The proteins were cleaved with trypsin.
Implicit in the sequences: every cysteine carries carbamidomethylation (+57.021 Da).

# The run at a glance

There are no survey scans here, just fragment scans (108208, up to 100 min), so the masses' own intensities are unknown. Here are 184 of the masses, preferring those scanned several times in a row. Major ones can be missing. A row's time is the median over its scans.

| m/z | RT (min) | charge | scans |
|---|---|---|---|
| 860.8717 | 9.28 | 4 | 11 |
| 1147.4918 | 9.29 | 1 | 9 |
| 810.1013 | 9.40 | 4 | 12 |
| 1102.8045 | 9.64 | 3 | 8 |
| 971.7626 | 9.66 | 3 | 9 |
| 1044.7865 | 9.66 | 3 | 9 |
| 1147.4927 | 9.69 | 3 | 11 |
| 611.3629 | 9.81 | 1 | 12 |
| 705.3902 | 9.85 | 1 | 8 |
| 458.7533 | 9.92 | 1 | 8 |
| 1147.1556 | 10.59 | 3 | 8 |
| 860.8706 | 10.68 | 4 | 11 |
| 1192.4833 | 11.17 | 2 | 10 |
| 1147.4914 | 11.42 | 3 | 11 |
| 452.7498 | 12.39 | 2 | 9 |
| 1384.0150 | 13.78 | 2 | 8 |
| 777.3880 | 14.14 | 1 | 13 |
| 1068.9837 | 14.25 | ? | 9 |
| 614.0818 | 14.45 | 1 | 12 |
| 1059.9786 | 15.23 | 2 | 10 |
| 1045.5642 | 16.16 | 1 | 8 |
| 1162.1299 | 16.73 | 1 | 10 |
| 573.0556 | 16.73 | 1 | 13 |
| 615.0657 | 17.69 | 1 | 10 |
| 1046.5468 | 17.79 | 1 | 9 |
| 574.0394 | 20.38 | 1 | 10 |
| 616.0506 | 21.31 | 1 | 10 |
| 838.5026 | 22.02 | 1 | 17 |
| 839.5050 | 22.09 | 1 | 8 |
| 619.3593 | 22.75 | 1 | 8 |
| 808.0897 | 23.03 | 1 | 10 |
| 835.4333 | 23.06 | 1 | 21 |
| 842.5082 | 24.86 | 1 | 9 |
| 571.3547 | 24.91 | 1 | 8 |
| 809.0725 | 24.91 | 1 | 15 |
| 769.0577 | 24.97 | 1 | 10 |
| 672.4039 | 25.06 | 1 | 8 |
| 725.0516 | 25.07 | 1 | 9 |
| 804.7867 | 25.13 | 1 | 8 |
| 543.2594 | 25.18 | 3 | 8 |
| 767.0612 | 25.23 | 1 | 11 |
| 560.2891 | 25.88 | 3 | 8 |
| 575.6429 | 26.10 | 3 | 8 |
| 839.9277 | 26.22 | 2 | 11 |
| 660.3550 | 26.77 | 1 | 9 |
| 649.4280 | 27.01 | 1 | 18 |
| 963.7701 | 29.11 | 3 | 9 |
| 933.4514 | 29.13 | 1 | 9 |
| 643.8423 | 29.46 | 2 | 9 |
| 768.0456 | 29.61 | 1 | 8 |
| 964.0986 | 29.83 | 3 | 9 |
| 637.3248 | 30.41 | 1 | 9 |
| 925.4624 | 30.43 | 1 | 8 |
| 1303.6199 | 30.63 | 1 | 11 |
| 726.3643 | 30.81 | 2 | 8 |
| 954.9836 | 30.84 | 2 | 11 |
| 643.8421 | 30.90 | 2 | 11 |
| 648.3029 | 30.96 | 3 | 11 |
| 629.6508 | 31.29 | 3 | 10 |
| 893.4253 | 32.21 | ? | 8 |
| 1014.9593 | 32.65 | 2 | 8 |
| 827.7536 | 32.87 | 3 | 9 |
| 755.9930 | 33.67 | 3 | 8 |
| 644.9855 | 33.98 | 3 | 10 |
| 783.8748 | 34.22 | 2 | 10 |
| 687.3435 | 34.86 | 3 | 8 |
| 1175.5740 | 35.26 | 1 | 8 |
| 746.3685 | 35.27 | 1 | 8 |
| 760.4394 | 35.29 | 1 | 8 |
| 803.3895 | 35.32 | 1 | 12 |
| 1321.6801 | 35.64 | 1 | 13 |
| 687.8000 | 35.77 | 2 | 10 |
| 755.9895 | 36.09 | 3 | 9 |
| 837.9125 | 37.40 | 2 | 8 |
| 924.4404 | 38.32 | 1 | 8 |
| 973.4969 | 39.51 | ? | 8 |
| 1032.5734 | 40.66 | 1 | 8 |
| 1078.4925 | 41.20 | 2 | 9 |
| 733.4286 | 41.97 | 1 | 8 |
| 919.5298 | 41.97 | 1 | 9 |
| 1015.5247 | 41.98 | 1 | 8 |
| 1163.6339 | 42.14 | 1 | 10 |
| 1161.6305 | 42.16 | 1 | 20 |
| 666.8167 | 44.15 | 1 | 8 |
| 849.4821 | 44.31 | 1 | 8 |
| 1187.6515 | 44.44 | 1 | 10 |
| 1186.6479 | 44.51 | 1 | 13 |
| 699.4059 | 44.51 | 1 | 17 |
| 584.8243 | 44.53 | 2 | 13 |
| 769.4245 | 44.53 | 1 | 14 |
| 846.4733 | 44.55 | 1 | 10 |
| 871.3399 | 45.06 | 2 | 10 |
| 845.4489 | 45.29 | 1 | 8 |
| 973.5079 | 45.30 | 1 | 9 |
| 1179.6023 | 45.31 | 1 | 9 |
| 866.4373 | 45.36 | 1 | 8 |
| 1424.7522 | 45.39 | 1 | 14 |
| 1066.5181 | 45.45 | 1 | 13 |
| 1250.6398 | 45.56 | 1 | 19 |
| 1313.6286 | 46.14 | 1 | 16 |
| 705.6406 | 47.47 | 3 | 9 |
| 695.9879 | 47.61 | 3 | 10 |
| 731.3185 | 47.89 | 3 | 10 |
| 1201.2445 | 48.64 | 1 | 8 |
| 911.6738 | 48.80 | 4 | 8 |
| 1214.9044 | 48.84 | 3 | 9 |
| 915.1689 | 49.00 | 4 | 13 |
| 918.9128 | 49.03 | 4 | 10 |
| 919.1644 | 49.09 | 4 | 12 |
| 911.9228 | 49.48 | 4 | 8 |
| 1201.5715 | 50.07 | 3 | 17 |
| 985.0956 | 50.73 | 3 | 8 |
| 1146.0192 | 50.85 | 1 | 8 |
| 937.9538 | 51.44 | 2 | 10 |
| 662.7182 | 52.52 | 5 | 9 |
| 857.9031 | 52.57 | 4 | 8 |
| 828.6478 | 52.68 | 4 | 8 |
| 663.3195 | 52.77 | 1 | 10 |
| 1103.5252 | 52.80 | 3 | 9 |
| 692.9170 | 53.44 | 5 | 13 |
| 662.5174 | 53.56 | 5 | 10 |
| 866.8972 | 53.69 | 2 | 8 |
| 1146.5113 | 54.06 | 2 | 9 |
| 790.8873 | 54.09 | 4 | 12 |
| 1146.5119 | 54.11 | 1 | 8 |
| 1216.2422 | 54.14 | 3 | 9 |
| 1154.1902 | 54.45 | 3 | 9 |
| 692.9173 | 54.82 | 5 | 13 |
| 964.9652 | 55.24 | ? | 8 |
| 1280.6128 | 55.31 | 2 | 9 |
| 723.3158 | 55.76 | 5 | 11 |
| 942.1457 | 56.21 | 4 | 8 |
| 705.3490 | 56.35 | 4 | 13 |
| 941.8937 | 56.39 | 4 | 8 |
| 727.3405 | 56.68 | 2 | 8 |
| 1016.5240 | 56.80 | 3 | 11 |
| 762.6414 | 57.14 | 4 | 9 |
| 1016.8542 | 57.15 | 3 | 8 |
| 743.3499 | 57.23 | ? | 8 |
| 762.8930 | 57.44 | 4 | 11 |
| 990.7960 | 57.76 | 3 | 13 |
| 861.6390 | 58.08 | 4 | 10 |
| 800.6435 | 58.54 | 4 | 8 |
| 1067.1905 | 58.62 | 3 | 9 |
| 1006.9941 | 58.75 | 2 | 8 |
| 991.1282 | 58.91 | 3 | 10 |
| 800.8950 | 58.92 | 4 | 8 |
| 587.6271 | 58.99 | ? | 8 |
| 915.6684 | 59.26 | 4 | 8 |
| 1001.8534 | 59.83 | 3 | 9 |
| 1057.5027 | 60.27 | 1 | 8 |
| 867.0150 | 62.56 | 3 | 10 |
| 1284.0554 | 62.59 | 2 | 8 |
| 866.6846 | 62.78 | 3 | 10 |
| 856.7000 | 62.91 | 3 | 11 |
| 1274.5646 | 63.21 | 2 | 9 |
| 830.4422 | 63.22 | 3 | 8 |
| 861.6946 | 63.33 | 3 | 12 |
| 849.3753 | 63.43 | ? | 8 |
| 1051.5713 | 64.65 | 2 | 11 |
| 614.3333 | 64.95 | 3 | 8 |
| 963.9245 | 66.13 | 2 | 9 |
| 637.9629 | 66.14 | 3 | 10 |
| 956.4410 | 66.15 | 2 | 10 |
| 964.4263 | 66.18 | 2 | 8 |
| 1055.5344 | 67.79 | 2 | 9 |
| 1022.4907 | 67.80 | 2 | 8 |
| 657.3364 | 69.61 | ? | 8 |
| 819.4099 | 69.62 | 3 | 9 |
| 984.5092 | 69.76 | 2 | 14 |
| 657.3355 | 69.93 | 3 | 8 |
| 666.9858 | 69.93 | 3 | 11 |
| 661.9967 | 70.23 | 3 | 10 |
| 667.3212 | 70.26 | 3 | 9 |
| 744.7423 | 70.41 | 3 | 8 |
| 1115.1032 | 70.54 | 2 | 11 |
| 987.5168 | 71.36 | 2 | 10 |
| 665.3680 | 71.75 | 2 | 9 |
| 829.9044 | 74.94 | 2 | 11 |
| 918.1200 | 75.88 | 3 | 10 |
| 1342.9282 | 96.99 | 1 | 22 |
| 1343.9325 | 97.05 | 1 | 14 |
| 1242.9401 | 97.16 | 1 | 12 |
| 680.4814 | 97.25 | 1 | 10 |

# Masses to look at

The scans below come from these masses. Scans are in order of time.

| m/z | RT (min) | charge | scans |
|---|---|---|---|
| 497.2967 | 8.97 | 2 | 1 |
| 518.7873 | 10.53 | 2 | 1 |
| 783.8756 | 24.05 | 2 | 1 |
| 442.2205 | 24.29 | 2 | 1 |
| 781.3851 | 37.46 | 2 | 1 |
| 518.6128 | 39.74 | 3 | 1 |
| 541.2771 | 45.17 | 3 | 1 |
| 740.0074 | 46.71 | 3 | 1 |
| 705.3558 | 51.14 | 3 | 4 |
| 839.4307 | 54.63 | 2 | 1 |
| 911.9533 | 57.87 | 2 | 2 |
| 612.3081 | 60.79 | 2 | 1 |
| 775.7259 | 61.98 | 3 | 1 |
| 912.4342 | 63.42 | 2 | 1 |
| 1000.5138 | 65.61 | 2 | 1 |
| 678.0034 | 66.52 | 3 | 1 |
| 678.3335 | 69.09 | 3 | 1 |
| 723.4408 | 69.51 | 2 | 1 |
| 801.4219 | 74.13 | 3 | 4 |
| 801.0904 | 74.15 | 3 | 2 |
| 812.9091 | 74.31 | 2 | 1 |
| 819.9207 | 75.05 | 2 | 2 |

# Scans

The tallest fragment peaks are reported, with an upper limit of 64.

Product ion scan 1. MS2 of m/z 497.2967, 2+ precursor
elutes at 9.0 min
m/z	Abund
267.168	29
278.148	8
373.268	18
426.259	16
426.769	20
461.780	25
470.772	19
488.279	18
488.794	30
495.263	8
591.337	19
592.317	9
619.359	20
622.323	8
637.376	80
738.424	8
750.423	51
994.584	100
Likeliest peptide: AALTQHKPK [0.99]
Fragment matches: y7++ at 426.26, y8++ at 461.78, int(TQHK) at 495.26, b6 at 622.32, y5 at 637.38, y6 at 738.42, b7 at 750.42

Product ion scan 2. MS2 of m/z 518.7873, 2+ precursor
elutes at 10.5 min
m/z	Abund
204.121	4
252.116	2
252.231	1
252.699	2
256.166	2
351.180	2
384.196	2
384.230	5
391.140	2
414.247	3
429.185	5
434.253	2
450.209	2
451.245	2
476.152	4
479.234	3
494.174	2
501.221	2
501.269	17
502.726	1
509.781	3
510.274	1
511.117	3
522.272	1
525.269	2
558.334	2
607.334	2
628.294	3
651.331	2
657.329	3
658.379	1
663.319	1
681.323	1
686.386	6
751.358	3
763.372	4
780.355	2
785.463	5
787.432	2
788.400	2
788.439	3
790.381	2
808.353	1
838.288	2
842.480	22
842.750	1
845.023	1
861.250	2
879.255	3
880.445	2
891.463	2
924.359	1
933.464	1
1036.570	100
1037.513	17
Likeliest peptide: GHGVQGVVQR [0.90]
Fragment matches: b4 at 351.18, b5 at 479.23, parent-H2O++ at 509.78, parent-NH3++ at 510.27, y5 at 558.33, y6 at 686.39, y7 at 785.46, y8 at 842.48

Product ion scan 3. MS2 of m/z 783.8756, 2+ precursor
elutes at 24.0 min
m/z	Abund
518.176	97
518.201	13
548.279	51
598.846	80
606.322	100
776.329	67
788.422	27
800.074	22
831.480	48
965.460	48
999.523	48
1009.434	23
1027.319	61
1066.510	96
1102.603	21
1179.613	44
Likeliest peptide: SANDLTSSNATWATK [0.90]
Fragment matches: y5 at 606.32, b8 at 776.33, y9 at 965.46, y10 at 1066.51, y11 at 1179.61

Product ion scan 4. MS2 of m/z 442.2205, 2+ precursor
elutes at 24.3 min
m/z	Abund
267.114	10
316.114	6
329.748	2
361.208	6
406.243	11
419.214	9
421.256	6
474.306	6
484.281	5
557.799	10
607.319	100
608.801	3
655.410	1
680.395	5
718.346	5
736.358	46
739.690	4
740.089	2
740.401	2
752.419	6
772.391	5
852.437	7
Likeliest peptide: FEGEFVR [0.90]
Fragment matches: int(EGE) at 316.11, y3 at 421.26, y5 at 607.32, y6-H2O at 718.35, y6 at 736.36

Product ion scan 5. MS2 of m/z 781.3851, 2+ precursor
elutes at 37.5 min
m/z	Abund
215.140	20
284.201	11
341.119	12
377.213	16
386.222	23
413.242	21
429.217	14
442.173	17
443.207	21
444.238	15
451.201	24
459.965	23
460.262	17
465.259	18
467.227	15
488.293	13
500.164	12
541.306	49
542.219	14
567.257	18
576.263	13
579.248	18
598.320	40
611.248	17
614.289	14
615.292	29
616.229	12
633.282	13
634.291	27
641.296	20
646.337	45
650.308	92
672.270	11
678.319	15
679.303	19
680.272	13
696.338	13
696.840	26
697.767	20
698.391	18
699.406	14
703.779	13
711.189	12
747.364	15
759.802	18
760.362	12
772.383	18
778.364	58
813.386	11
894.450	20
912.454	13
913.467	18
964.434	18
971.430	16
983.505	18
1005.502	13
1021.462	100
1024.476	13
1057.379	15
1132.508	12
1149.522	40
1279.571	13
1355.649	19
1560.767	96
Likeliest peptide: GILEQGWQADSTTR [0.99]
Fragment matches: b3 at 284.20, y3 at 377.21, b4 at 413.24, b5 at 541.31, b6 at 598.32, y6-NH3 at 633.28, y6 at 650.31, y12++ at 696.34, y7-H2O at 760.36, parent-H2O++ at 772.38, y7 at 778.36, b8-H2O at 894.45, b8 at 912.45, y8 at 964.43, b9 at 983.51, y9 at 1021.46, y10-NH3 at 1132.51, y10 at 1149.52

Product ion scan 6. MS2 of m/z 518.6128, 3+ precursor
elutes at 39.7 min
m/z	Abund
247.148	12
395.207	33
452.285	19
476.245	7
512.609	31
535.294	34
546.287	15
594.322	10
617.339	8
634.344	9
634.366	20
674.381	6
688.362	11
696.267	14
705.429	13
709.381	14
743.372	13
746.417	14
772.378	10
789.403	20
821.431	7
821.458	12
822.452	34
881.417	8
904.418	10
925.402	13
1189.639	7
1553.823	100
Likeliest peptide: HNLLGVMDEEKIR [0.90]
Fragment matches: y6++ at 395.21, parent-H2O+++ at 512.61, b5 at 535.29, b6-NH3 at 617.34, b6 at 634.37, y5 at 674.38, y6-NH3 at 772.38, y6 at 789.40, y10 at 1189.64

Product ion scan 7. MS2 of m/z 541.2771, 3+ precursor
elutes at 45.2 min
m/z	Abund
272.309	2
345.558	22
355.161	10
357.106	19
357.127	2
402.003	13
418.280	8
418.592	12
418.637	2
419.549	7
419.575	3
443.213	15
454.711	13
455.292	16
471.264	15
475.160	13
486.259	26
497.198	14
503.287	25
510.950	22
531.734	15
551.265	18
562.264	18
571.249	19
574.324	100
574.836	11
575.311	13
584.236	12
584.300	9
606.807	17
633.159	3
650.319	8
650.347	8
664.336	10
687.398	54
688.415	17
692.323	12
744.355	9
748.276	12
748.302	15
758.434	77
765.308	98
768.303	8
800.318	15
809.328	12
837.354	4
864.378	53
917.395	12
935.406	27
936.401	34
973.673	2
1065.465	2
Likeliest peptide: DGDADKYVALALNEK [0.90]
Fragment matches: y4-NH3 at 486.26, y4 at 503.29, b11-H2O++ at 551.27, y5 at 574.32, y10++ at 574.84, b6-H2O at 584.24, y6 at 687.40, b7-NH3 at 748.28, y7 at 758.43, b7 at 765.31, b8 at 864.38, b9-H2O at 917.40, b9 at 935.41

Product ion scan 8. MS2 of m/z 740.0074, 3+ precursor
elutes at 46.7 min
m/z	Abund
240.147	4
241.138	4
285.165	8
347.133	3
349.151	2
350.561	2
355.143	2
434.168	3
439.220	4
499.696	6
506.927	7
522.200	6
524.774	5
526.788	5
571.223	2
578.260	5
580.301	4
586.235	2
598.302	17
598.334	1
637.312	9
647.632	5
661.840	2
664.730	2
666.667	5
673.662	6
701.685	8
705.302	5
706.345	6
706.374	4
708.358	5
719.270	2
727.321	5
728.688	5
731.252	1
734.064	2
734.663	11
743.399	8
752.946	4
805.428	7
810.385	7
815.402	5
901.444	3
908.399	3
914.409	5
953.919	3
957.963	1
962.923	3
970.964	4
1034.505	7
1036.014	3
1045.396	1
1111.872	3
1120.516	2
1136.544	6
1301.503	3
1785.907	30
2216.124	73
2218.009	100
Likeliest peptide: YNSSFHCFQEIVKNEGMK [0.90]
Fragment matches: b3-H2O at 347.13, b4-H2O at 434.17, b8++ at 522.20, y5 at 578.26, b9++ at 586.24, y11++ at 661.84, y6 at 706.35, b6-NH3 at 719.27, y7 at 805.43, y13++ at 810.39, y16++ at 970.96, parent at 2218.01

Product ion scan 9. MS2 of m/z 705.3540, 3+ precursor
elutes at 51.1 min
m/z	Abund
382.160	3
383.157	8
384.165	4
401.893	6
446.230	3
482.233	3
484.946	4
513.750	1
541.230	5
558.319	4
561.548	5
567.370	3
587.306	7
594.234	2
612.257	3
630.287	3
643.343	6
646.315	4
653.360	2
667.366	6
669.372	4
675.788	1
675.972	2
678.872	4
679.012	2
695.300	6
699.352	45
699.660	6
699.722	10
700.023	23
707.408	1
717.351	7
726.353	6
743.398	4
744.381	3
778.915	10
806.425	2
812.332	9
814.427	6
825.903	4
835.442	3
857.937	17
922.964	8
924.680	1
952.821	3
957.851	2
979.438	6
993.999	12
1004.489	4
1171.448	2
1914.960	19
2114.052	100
Likeliest peptide: QAAESAAEALRAEVAAEAAER [0.99]
Fragment matches: b4-NH3 at 383.16, y4 at 446.23, b6-NH3 at 541.23, b7-NH3 at 612.26, y12++ at 643.34, y6 at 646.32, y13++ at 678.87, b14++ at 699.35, y7 at 717.35, b15-NH3++ at 726.35, y14++ at 743.40, y15++ at 778.92, b9-NH3 at 812.33, y16++ at 814.43, b17-H2O++ at 825.90, y17++ at 857.94, y19 at 1914.96, parent at 2114.05

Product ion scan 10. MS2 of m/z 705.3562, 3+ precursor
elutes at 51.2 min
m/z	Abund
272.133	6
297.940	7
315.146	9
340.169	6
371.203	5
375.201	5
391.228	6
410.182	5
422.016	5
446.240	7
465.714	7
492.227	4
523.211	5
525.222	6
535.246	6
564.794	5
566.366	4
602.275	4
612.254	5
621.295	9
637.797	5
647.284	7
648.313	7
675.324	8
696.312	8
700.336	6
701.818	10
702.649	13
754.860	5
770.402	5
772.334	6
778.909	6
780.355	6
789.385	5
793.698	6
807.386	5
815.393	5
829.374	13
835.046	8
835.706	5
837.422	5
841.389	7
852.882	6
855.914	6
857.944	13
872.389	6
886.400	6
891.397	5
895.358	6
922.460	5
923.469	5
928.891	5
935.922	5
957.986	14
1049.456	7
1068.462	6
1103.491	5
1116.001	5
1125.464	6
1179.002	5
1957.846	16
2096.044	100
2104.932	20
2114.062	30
The same precursor as scan 9 and at about the same time. Shared peaks include that scan's y4, y15++ and y17++.
Likeliest peptide: QAAESAAEALRAEVAAEAAER [0.90]
Fragment matches: y3 at 375.20, y4 at 446.24, y7-NH3 at 700.34, b16++ at 770.40, y15++ at 778.91, b9 at 829.37, y17++ at 857.94, y18++ at 922.46, y19++ at 957.99, parent at 2114.06

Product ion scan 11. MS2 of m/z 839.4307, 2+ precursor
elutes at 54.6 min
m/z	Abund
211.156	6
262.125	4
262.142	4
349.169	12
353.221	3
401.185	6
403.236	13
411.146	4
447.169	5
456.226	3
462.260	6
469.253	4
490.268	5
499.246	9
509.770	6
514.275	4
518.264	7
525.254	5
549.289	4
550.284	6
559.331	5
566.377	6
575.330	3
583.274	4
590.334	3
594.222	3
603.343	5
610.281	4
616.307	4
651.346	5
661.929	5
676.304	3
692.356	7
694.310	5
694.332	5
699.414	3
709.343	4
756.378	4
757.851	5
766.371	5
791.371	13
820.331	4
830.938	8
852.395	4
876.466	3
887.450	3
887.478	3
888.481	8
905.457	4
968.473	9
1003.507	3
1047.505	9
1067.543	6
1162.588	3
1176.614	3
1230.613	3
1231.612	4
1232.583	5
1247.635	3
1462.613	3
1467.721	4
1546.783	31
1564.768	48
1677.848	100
Likeliest peptide: LPGYTVCLPQSLSDK [0.99]
Fragment matches: y2 at 262.14, y3 at 349.17, y4 at 462.26, b5-H2O at 514.28, int(PGYTV) at 518.26, y5 at 549.29, y7-H2O at 756.38, b7 at 791.37, y8 at 887.48, y9 at 1047.51, y11-NH3 at 1230.61, y11-NH3 isotope at 1231.61, y11 at 1247.64, y13 at 1467.72, y14-H2O at 1546.78, y14 at 1564.77, parent at 1677.85

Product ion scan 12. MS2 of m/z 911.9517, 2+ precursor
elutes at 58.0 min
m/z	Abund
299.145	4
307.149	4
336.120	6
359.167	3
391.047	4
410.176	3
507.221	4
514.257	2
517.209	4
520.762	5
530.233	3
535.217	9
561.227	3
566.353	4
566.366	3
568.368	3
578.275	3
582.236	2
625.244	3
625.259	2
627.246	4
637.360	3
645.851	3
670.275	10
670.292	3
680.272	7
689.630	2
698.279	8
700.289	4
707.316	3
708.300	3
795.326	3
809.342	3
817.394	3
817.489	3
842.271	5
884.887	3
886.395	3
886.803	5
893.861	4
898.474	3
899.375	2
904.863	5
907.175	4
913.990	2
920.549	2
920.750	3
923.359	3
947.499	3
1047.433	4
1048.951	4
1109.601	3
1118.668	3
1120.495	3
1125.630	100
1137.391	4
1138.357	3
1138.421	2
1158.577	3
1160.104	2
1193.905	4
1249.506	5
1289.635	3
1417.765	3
Likeliest peptide: YAN(deam)GGAYPPDLTLISGGR [0.50]
Fragment matches: y4-NH3 at 359.17, a6 at 507.22, b6-H2O at 517.21, b6 at 535.22, int(PPDLTL) at 637.36, b7-H2O at 680.27, b7 at 698.28, b8 at 795.33, b11 at 1120.50, y11 at 1125.63

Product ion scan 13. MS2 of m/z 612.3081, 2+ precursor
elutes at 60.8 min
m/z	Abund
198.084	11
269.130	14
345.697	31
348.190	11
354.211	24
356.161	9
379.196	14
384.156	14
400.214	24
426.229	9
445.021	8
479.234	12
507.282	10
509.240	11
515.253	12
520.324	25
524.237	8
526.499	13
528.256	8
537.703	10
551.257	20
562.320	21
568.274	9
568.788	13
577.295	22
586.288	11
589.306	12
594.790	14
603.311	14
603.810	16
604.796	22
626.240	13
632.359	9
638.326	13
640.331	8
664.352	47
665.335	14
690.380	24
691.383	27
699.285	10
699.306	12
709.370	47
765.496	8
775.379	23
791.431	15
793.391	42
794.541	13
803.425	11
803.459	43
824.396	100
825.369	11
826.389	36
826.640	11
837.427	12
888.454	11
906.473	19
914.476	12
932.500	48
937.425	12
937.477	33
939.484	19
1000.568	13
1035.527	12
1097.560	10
Likeliest peptide: AGSALN(deam)AMAAAFK [0.75]
Fragment matches: b3-H2O at 198.08, y3-NH3 at 348.19, b5 at 400.21, b6 at 515.25, b7-H2O at 568.27, b7 at 586.29, parent-H2O++ at 603.31, parent-H2O++ isotope at 603.81, y6 at 638.33, b8-H2O at 699.31, y7 at 709.37, y8 at 824.40, y9 at 937.48

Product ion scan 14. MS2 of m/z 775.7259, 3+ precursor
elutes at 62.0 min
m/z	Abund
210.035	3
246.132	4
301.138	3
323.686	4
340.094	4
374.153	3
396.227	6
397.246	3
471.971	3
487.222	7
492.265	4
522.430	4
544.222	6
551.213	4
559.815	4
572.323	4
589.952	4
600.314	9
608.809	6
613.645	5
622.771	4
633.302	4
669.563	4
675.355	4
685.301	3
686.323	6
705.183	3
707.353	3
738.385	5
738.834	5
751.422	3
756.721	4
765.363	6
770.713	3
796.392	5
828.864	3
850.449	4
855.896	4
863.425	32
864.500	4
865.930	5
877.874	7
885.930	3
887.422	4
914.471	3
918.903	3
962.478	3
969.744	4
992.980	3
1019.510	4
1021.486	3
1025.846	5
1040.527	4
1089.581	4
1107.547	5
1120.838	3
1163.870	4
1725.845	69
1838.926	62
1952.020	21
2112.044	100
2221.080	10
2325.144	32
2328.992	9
Likeliest peptide: NVCIIPVSAHGTNPASAVMAGMK [0.90]
Fragment matches: b3 at 374.15, int(IPVS) at 397.25, a5 at 572.32, b5 at 600.31, y14++ at 686.32, y7 at 707.35, y16++ at 765.36, y18++ at 863.43, y10 at 962.48, y18 at 1725.85, y19 at 1838.93, y20 at 1952.02, y21 at 2112.04, parent at 2325.14

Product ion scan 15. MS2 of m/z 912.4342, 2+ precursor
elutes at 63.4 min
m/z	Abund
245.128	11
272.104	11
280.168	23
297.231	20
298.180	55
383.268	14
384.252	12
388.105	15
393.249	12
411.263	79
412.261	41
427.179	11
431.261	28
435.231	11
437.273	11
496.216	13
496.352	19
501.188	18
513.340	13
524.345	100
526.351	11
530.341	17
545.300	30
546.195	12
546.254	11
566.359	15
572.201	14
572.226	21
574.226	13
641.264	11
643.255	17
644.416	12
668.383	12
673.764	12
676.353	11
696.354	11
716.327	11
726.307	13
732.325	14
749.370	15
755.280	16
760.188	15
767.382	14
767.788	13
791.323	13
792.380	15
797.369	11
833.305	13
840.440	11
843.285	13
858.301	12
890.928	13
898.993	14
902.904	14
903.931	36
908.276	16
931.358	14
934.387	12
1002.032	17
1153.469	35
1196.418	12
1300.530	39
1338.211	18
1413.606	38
Likeliest peptide: SPLIIFSDCDMNNAVK [0.90]
Fragment matches: b3-H2O at 280.17, b3 at 298.18, a4 at 383.27, b4-H2O at 393.25, b4 at 411.26, y4 at 431.26, a5 at 496.35, b5 at 524.35, y5 at 545.30, y6 at 676.35, parent-NH3++ at 903.93, y8-NH3 at 934.39, y10 at 1153.47, y11 at 1300.53, y12 at 1413.61

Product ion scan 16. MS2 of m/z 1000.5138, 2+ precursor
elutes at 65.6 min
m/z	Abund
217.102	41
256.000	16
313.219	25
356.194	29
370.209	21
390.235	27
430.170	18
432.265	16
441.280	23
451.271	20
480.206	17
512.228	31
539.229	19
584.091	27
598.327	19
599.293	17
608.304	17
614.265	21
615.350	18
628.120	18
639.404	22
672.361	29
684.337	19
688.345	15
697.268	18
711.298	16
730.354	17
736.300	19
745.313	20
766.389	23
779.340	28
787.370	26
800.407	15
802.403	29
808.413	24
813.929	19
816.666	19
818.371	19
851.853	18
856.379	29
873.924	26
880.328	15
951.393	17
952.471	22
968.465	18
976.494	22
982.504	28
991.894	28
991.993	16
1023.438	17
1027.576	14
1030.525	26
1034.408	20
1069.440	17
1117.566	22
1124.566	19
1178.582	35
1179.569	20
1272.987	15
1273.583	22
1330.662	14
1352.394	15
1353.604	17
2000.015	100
Likeliest peptide: GVGAALDELGSMVQGPQGSVK [0.90]
Fragment matches: b5 at 356.19, y4 at 390.24, b6-H2O at 451.27, y6-NH3 at 598.33, y6 at 615.35, y7 at 672.36, y15++ at 766.39, b9-H2O at 808.41, b11-H2O at 952.47, parent-NH3++ at 991.99, y10 at 1030.53, y11 at 1117.57, parent at 2000.02

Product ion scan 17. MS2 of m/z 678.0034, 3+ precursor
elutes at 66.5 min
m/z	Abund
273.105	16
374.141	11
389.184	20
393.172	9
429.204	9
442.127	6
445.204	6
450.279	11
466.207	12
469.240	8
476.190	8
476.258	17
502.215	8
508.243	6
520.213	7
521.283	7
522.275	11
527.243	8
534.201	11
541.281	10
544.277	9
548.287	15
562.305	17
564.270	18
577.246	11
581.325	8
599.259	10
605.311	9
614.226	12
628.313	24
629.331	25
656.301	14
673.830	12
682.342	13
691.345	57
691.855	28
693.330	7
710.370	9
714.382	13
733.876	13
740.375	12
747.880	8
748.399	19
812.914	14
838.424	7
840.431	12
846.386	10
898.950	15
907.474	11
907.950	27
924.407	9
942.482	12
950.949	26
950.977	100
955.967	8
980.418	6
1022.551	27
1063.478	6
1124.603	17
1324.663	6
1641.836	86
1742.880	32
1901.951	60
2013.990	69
Likeliest peptide: MSATFIGNSTAIQEMFKR [0.99]
Fragment matches: y3 at 450.28, y7++ at 476.26, b5-H2O at 520.21, y9++ at 562.31, y4 at 581.33, y16+++ at 605.31, y12-H2O++ at 682.34, y12++ at 691.35, y5-NH3 at 693.33, y5 at 710.37, y13++ at 747.88, y14-NH3++ at 812.91, y6 at 838.42, y16-NH3++ at 898.95, y16++ at 907.47, y17-NH3++ at 942.48, y17++ at 950.98, y8 at 1022.55, b11-H2O at 1063.48, y11 at 1324.66, y14 at 1641.84, y15 at 1742.88

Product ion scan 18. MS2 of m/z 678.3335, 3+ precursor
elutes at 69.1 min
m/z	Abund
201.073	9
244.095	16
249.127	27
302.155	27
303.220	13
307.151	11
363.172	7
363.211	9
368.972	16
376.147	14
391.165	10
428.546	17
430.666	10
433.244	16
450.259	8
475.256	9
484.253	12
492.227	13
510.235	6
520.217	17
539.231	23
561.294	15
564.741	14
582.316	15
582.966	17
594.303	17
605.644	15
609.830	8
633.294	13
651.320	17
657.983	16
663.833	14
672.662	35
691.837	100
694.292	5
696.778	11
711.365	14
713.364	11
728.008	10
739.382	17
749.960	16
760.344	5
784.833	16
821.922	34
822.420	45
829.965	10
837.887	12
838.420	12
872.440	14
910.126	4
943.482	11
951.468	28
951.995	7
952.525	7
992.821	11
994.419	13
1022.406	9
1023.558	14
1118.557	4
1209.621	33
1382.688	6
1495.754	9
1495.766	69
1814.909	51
Relative to scan 17, the neutral mass is about 0.99 Da heavier. The peaks in common include scan 17's y6. Shifted by that mass, divided by the ion's charge: that scan's y12++ to 691.84, y16+++ to 605.64, y17++ to 951.47.
Likeliest peptide: MSATFIGN(deam)STAIQEMFKR [0.80]
Fragment matches: b2-H2O at 201.07, a4 at 363.17, b4 at 391.17, int(ATFI) at 433.24, b5-H2O at 520.22, y16+++ at 605.64, b6-H2O at 633.29, b6 at 651.32, parent-NH3+++ at 672.66, y12++ at 691.84, y13-H2O++ at 739.38, y14++ at 821.92, y14++ isotope at 822.42, y6 at 838.42, y15++ at 872.44, y17++ at 951.47, b10-NH3 at 994.42, y12 at 1382.69, y13 at 1495.75, y16 at 1814.91

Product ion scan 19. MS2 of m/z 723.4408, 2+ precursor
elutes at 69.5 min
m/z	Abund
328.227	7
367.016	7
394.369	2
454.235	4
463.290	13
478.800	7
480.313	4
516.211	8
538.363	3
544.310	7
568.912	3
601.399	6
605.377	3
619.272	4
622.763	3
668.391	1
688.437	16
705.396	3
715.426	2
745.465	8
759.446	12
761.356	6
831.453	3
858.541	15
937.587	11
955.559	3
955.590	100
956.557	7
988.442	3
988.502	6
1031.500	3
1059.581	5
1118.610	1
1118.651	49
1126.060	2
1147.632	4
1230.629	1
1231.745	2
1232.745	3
Likeliest peptide: TIIYPLGSTIVLR [0.99]
Fragment matches: b3 at 328.23, y5 at 601.40, y6 at 688.44, y7 at 745.47, y8 at 858.54, y9-H2O at 937.59, y9 at 955.59, y10 at 1118.65, y11 at 1231.75

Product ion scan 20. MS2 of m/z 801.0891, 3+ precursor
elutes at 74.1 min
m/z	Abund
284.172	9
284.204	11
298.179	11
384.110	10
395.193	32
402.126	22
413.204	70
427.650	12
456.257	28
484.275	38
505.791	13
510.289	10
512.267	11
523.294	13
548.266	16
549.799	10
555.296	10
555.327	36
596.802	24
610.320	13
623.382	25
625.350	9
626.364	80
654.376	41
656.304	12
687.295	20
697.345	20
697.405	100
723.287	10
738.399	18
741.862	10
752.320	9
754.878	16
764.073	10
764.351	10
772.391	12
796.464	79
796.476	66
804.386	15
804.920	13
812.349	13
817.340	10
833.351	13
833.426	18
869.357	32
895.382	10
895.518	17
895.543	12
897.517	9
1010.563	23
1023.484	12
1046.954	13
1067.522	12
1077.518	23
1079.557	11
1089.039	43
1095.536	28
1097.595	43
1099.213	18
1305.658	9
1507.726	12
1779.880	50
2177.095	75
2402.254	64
Likeliest peptide: LLGPELDGNGGAPLSDVVAAVTAHK [0.90]
Fragment matches: y2 at 284.17, int(PLS) at 298.18, int(PLSD) at 413.20, y4 at 456.26, y10++ at 505.79, b5 at 510.29, y5 at 555.33, b6 at 623.38, y6 at 626.36, y13++ at 654.38, y7 at 697.41, b7 at 738.40, y8 at 796.46, y9 at 895.54, y10 at 1010.56, b12-NH3 at 1077.52, y23-NH3++ at 1079.56, y11 at 1097.60

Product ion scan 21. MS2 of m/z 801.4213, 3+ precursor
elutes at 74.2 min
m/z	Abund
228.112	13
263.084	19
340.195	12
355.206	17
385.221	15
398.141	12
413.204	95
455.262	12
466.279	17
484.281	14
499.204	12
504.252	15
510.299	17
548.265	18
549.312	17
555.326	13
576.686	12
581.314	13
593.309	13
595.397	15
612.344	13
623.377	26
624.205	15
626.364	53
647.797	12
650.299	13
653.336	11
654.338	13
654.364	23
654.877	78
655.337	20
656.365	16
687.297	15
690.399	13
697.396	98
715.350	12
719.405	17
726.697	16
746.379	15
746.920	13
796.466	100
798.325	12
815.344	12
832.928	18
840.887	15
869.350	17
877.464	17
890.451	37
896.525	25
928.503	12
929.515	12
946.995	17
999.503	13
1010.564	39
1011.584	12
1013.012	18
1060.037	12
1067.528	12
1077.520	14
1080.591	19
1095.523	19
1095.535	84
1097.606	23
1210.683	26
Relative to scan 20, the neutral mass is about 1.00 Da heavier. Recurring here: scan 20's b6, y5, y6, y7, y8, y10, y11 and y13++.
Likeliest peptide: LLGPELDGN(deam)GGAPLSDVVAAVTAHK [0.95]
Fragment matches: y7-H2O++ at 340.20, y3 at 355.21, int(PLSD) at 413.20, b5 at 510.30, y11++ at 549.31, y5 at 555.33, b6 at 623.38, y6 at 626.36, y13++ at 654.36, y7 at 697.40, y16++ at 746.92, y8 at 796.47, y18++ at 832.93, y19++ at 890.45, y20++ at 947.00, y10 at 1010.56, y22++ at 1060.04, b12-H2O at 1077.52, b12 at 1095.54, y11 at 1097.61, y12 at 1210.68

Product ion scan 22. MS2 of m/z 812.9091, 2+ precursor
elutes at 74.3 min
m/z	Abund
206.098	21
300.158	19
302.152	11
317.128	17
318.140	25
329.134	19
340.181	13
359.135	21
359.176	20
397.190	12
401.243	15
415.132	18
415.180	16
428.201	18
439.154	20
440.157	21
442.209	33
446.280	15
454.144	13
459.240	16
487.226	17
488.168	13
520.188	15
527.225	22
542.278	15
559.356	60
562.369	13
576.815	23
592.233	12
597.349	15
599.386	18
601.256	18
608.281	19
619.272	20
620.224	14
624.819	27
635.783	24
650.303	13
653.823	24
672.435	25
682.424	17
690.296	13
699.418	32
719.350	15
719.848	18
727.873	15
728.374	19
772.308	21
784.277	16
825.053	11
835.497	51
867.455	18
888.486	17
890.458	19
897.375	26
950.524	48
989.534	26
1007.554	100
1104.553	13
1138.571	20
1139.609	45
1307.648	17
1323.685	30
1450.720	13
Likeliest peptide: AVMGQMGDYLLSALR [0.99]
Fragment matches: b3 at 302.15, int(MGQ) at 317.13, b4 at 359.18, y4 at 446.28, a5 at 459.24, b5 at 487.23, y5 at 559.36, b6-NH3 at 601.26, y11-H2O++ at 624.82, y12-NH3++ at 653.82, y6 at 672.44, y13-NH3++ at 719.35, y13-NH3++ isotope at 719.85, y13++ at 727.87, y13++ isotope at 728.37, b8-H2O at 772.31, y7 at 835.50, y8 at 950.52, y9-H2O at 989.53, y9 at 1007.55, y10 at 1138.57, y12 at 1323.69, b14 at 1450.72

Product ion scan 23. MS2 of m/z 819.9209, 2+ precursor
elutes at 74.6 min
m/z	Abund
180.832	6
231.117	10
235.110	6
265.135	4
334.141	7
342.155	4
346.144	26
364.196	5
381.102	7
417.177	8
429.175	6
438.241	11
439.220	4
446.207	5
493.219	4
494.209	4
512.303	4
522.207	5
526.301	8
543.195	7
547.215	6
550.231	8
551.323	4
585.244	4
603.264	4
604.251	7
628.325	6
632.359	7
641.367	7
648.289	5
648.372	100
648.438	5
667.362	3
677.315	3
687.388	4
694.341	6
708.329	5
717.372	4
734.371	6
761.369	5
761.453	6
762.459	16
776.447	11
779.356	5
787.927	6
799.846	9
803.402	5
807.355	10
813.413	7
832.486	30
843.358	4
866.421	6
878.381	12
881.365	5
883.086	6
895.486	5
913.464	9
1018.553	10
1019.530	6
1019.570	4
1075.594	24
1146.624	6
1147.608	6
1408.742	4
Likeliest peptide: MVDFAGWALPIQYK [0.99]
Fragment matches: b2 at 231.12, int(DFA) at 334.14, b3 at 346.14, y3 at 438.24, b4 at 493.22, y4 at 551.32, b6-H2O at 603.26, y5 at 648.37, y6 at 761.45, a7 at 779.36, b7 at 807.36, y7 at 832.49, b8 at 878.38, y8 at 1018.55, y9 at 1075.59, y10 at 1146.62, y12 at 1408.74

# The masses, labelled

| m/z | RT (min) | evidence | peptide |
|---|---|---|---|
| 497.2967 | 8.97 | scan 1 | AALTQHKPK |
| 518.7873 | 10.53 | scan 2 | GHGVQGVVQR |
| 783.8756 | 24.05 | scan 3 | SANDLTSSNATWATK |
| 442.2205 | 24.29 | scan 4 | FEGEFVR |
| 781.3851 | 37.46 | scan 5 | GILEQGWQADSTTR |
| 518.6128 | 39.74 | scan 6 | HNLLGVMDEEKIR |
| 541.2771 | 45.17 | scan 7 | DGDADKYVALALNEK |
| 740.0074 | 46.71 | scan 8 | YNSSFHCFQEIVKNEGMK |
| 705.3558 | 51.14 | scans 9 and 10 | QAAESAAEALRAEVAAEAAER |
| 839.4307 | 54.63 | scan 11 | LPGYTVCLPQSLSDK |
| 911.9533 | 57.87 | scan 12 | YAN(deam)GGAYPPDLTLISGGR (uncertain) |
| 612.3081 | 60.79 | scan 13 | AGSALN(deam)AMAAAFK (uncertain) |
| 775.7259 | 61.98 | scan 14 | NVCIIPVSAHGTNPASAVMAGMK |
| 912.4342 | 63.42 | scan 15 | SPLIIFSDCDMNNAVK |
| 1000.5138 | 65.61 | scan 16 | GVGAALDELGSMVQGPQGSVK |
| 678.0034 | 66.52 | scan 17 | MSATFIGNSTAIQEMFKR |
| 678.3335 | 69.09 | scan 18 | MSATFIGN(deam)STAIQEMFKR (uncertain) |
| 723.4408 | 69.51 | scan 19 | TIIYPLGSTIVLR |
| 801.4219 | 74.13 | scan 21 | LLGPELDGN(deam)GGAPLSDVVAAVTAHK |
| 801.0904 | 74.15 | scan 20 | LLGPELDGNGGAPLSDVVAAVTAHK |
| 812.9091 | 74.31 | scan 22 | AVMGQMGDYLLSALR |
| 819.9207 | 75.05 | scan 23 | MVDFAGWALPIQYK |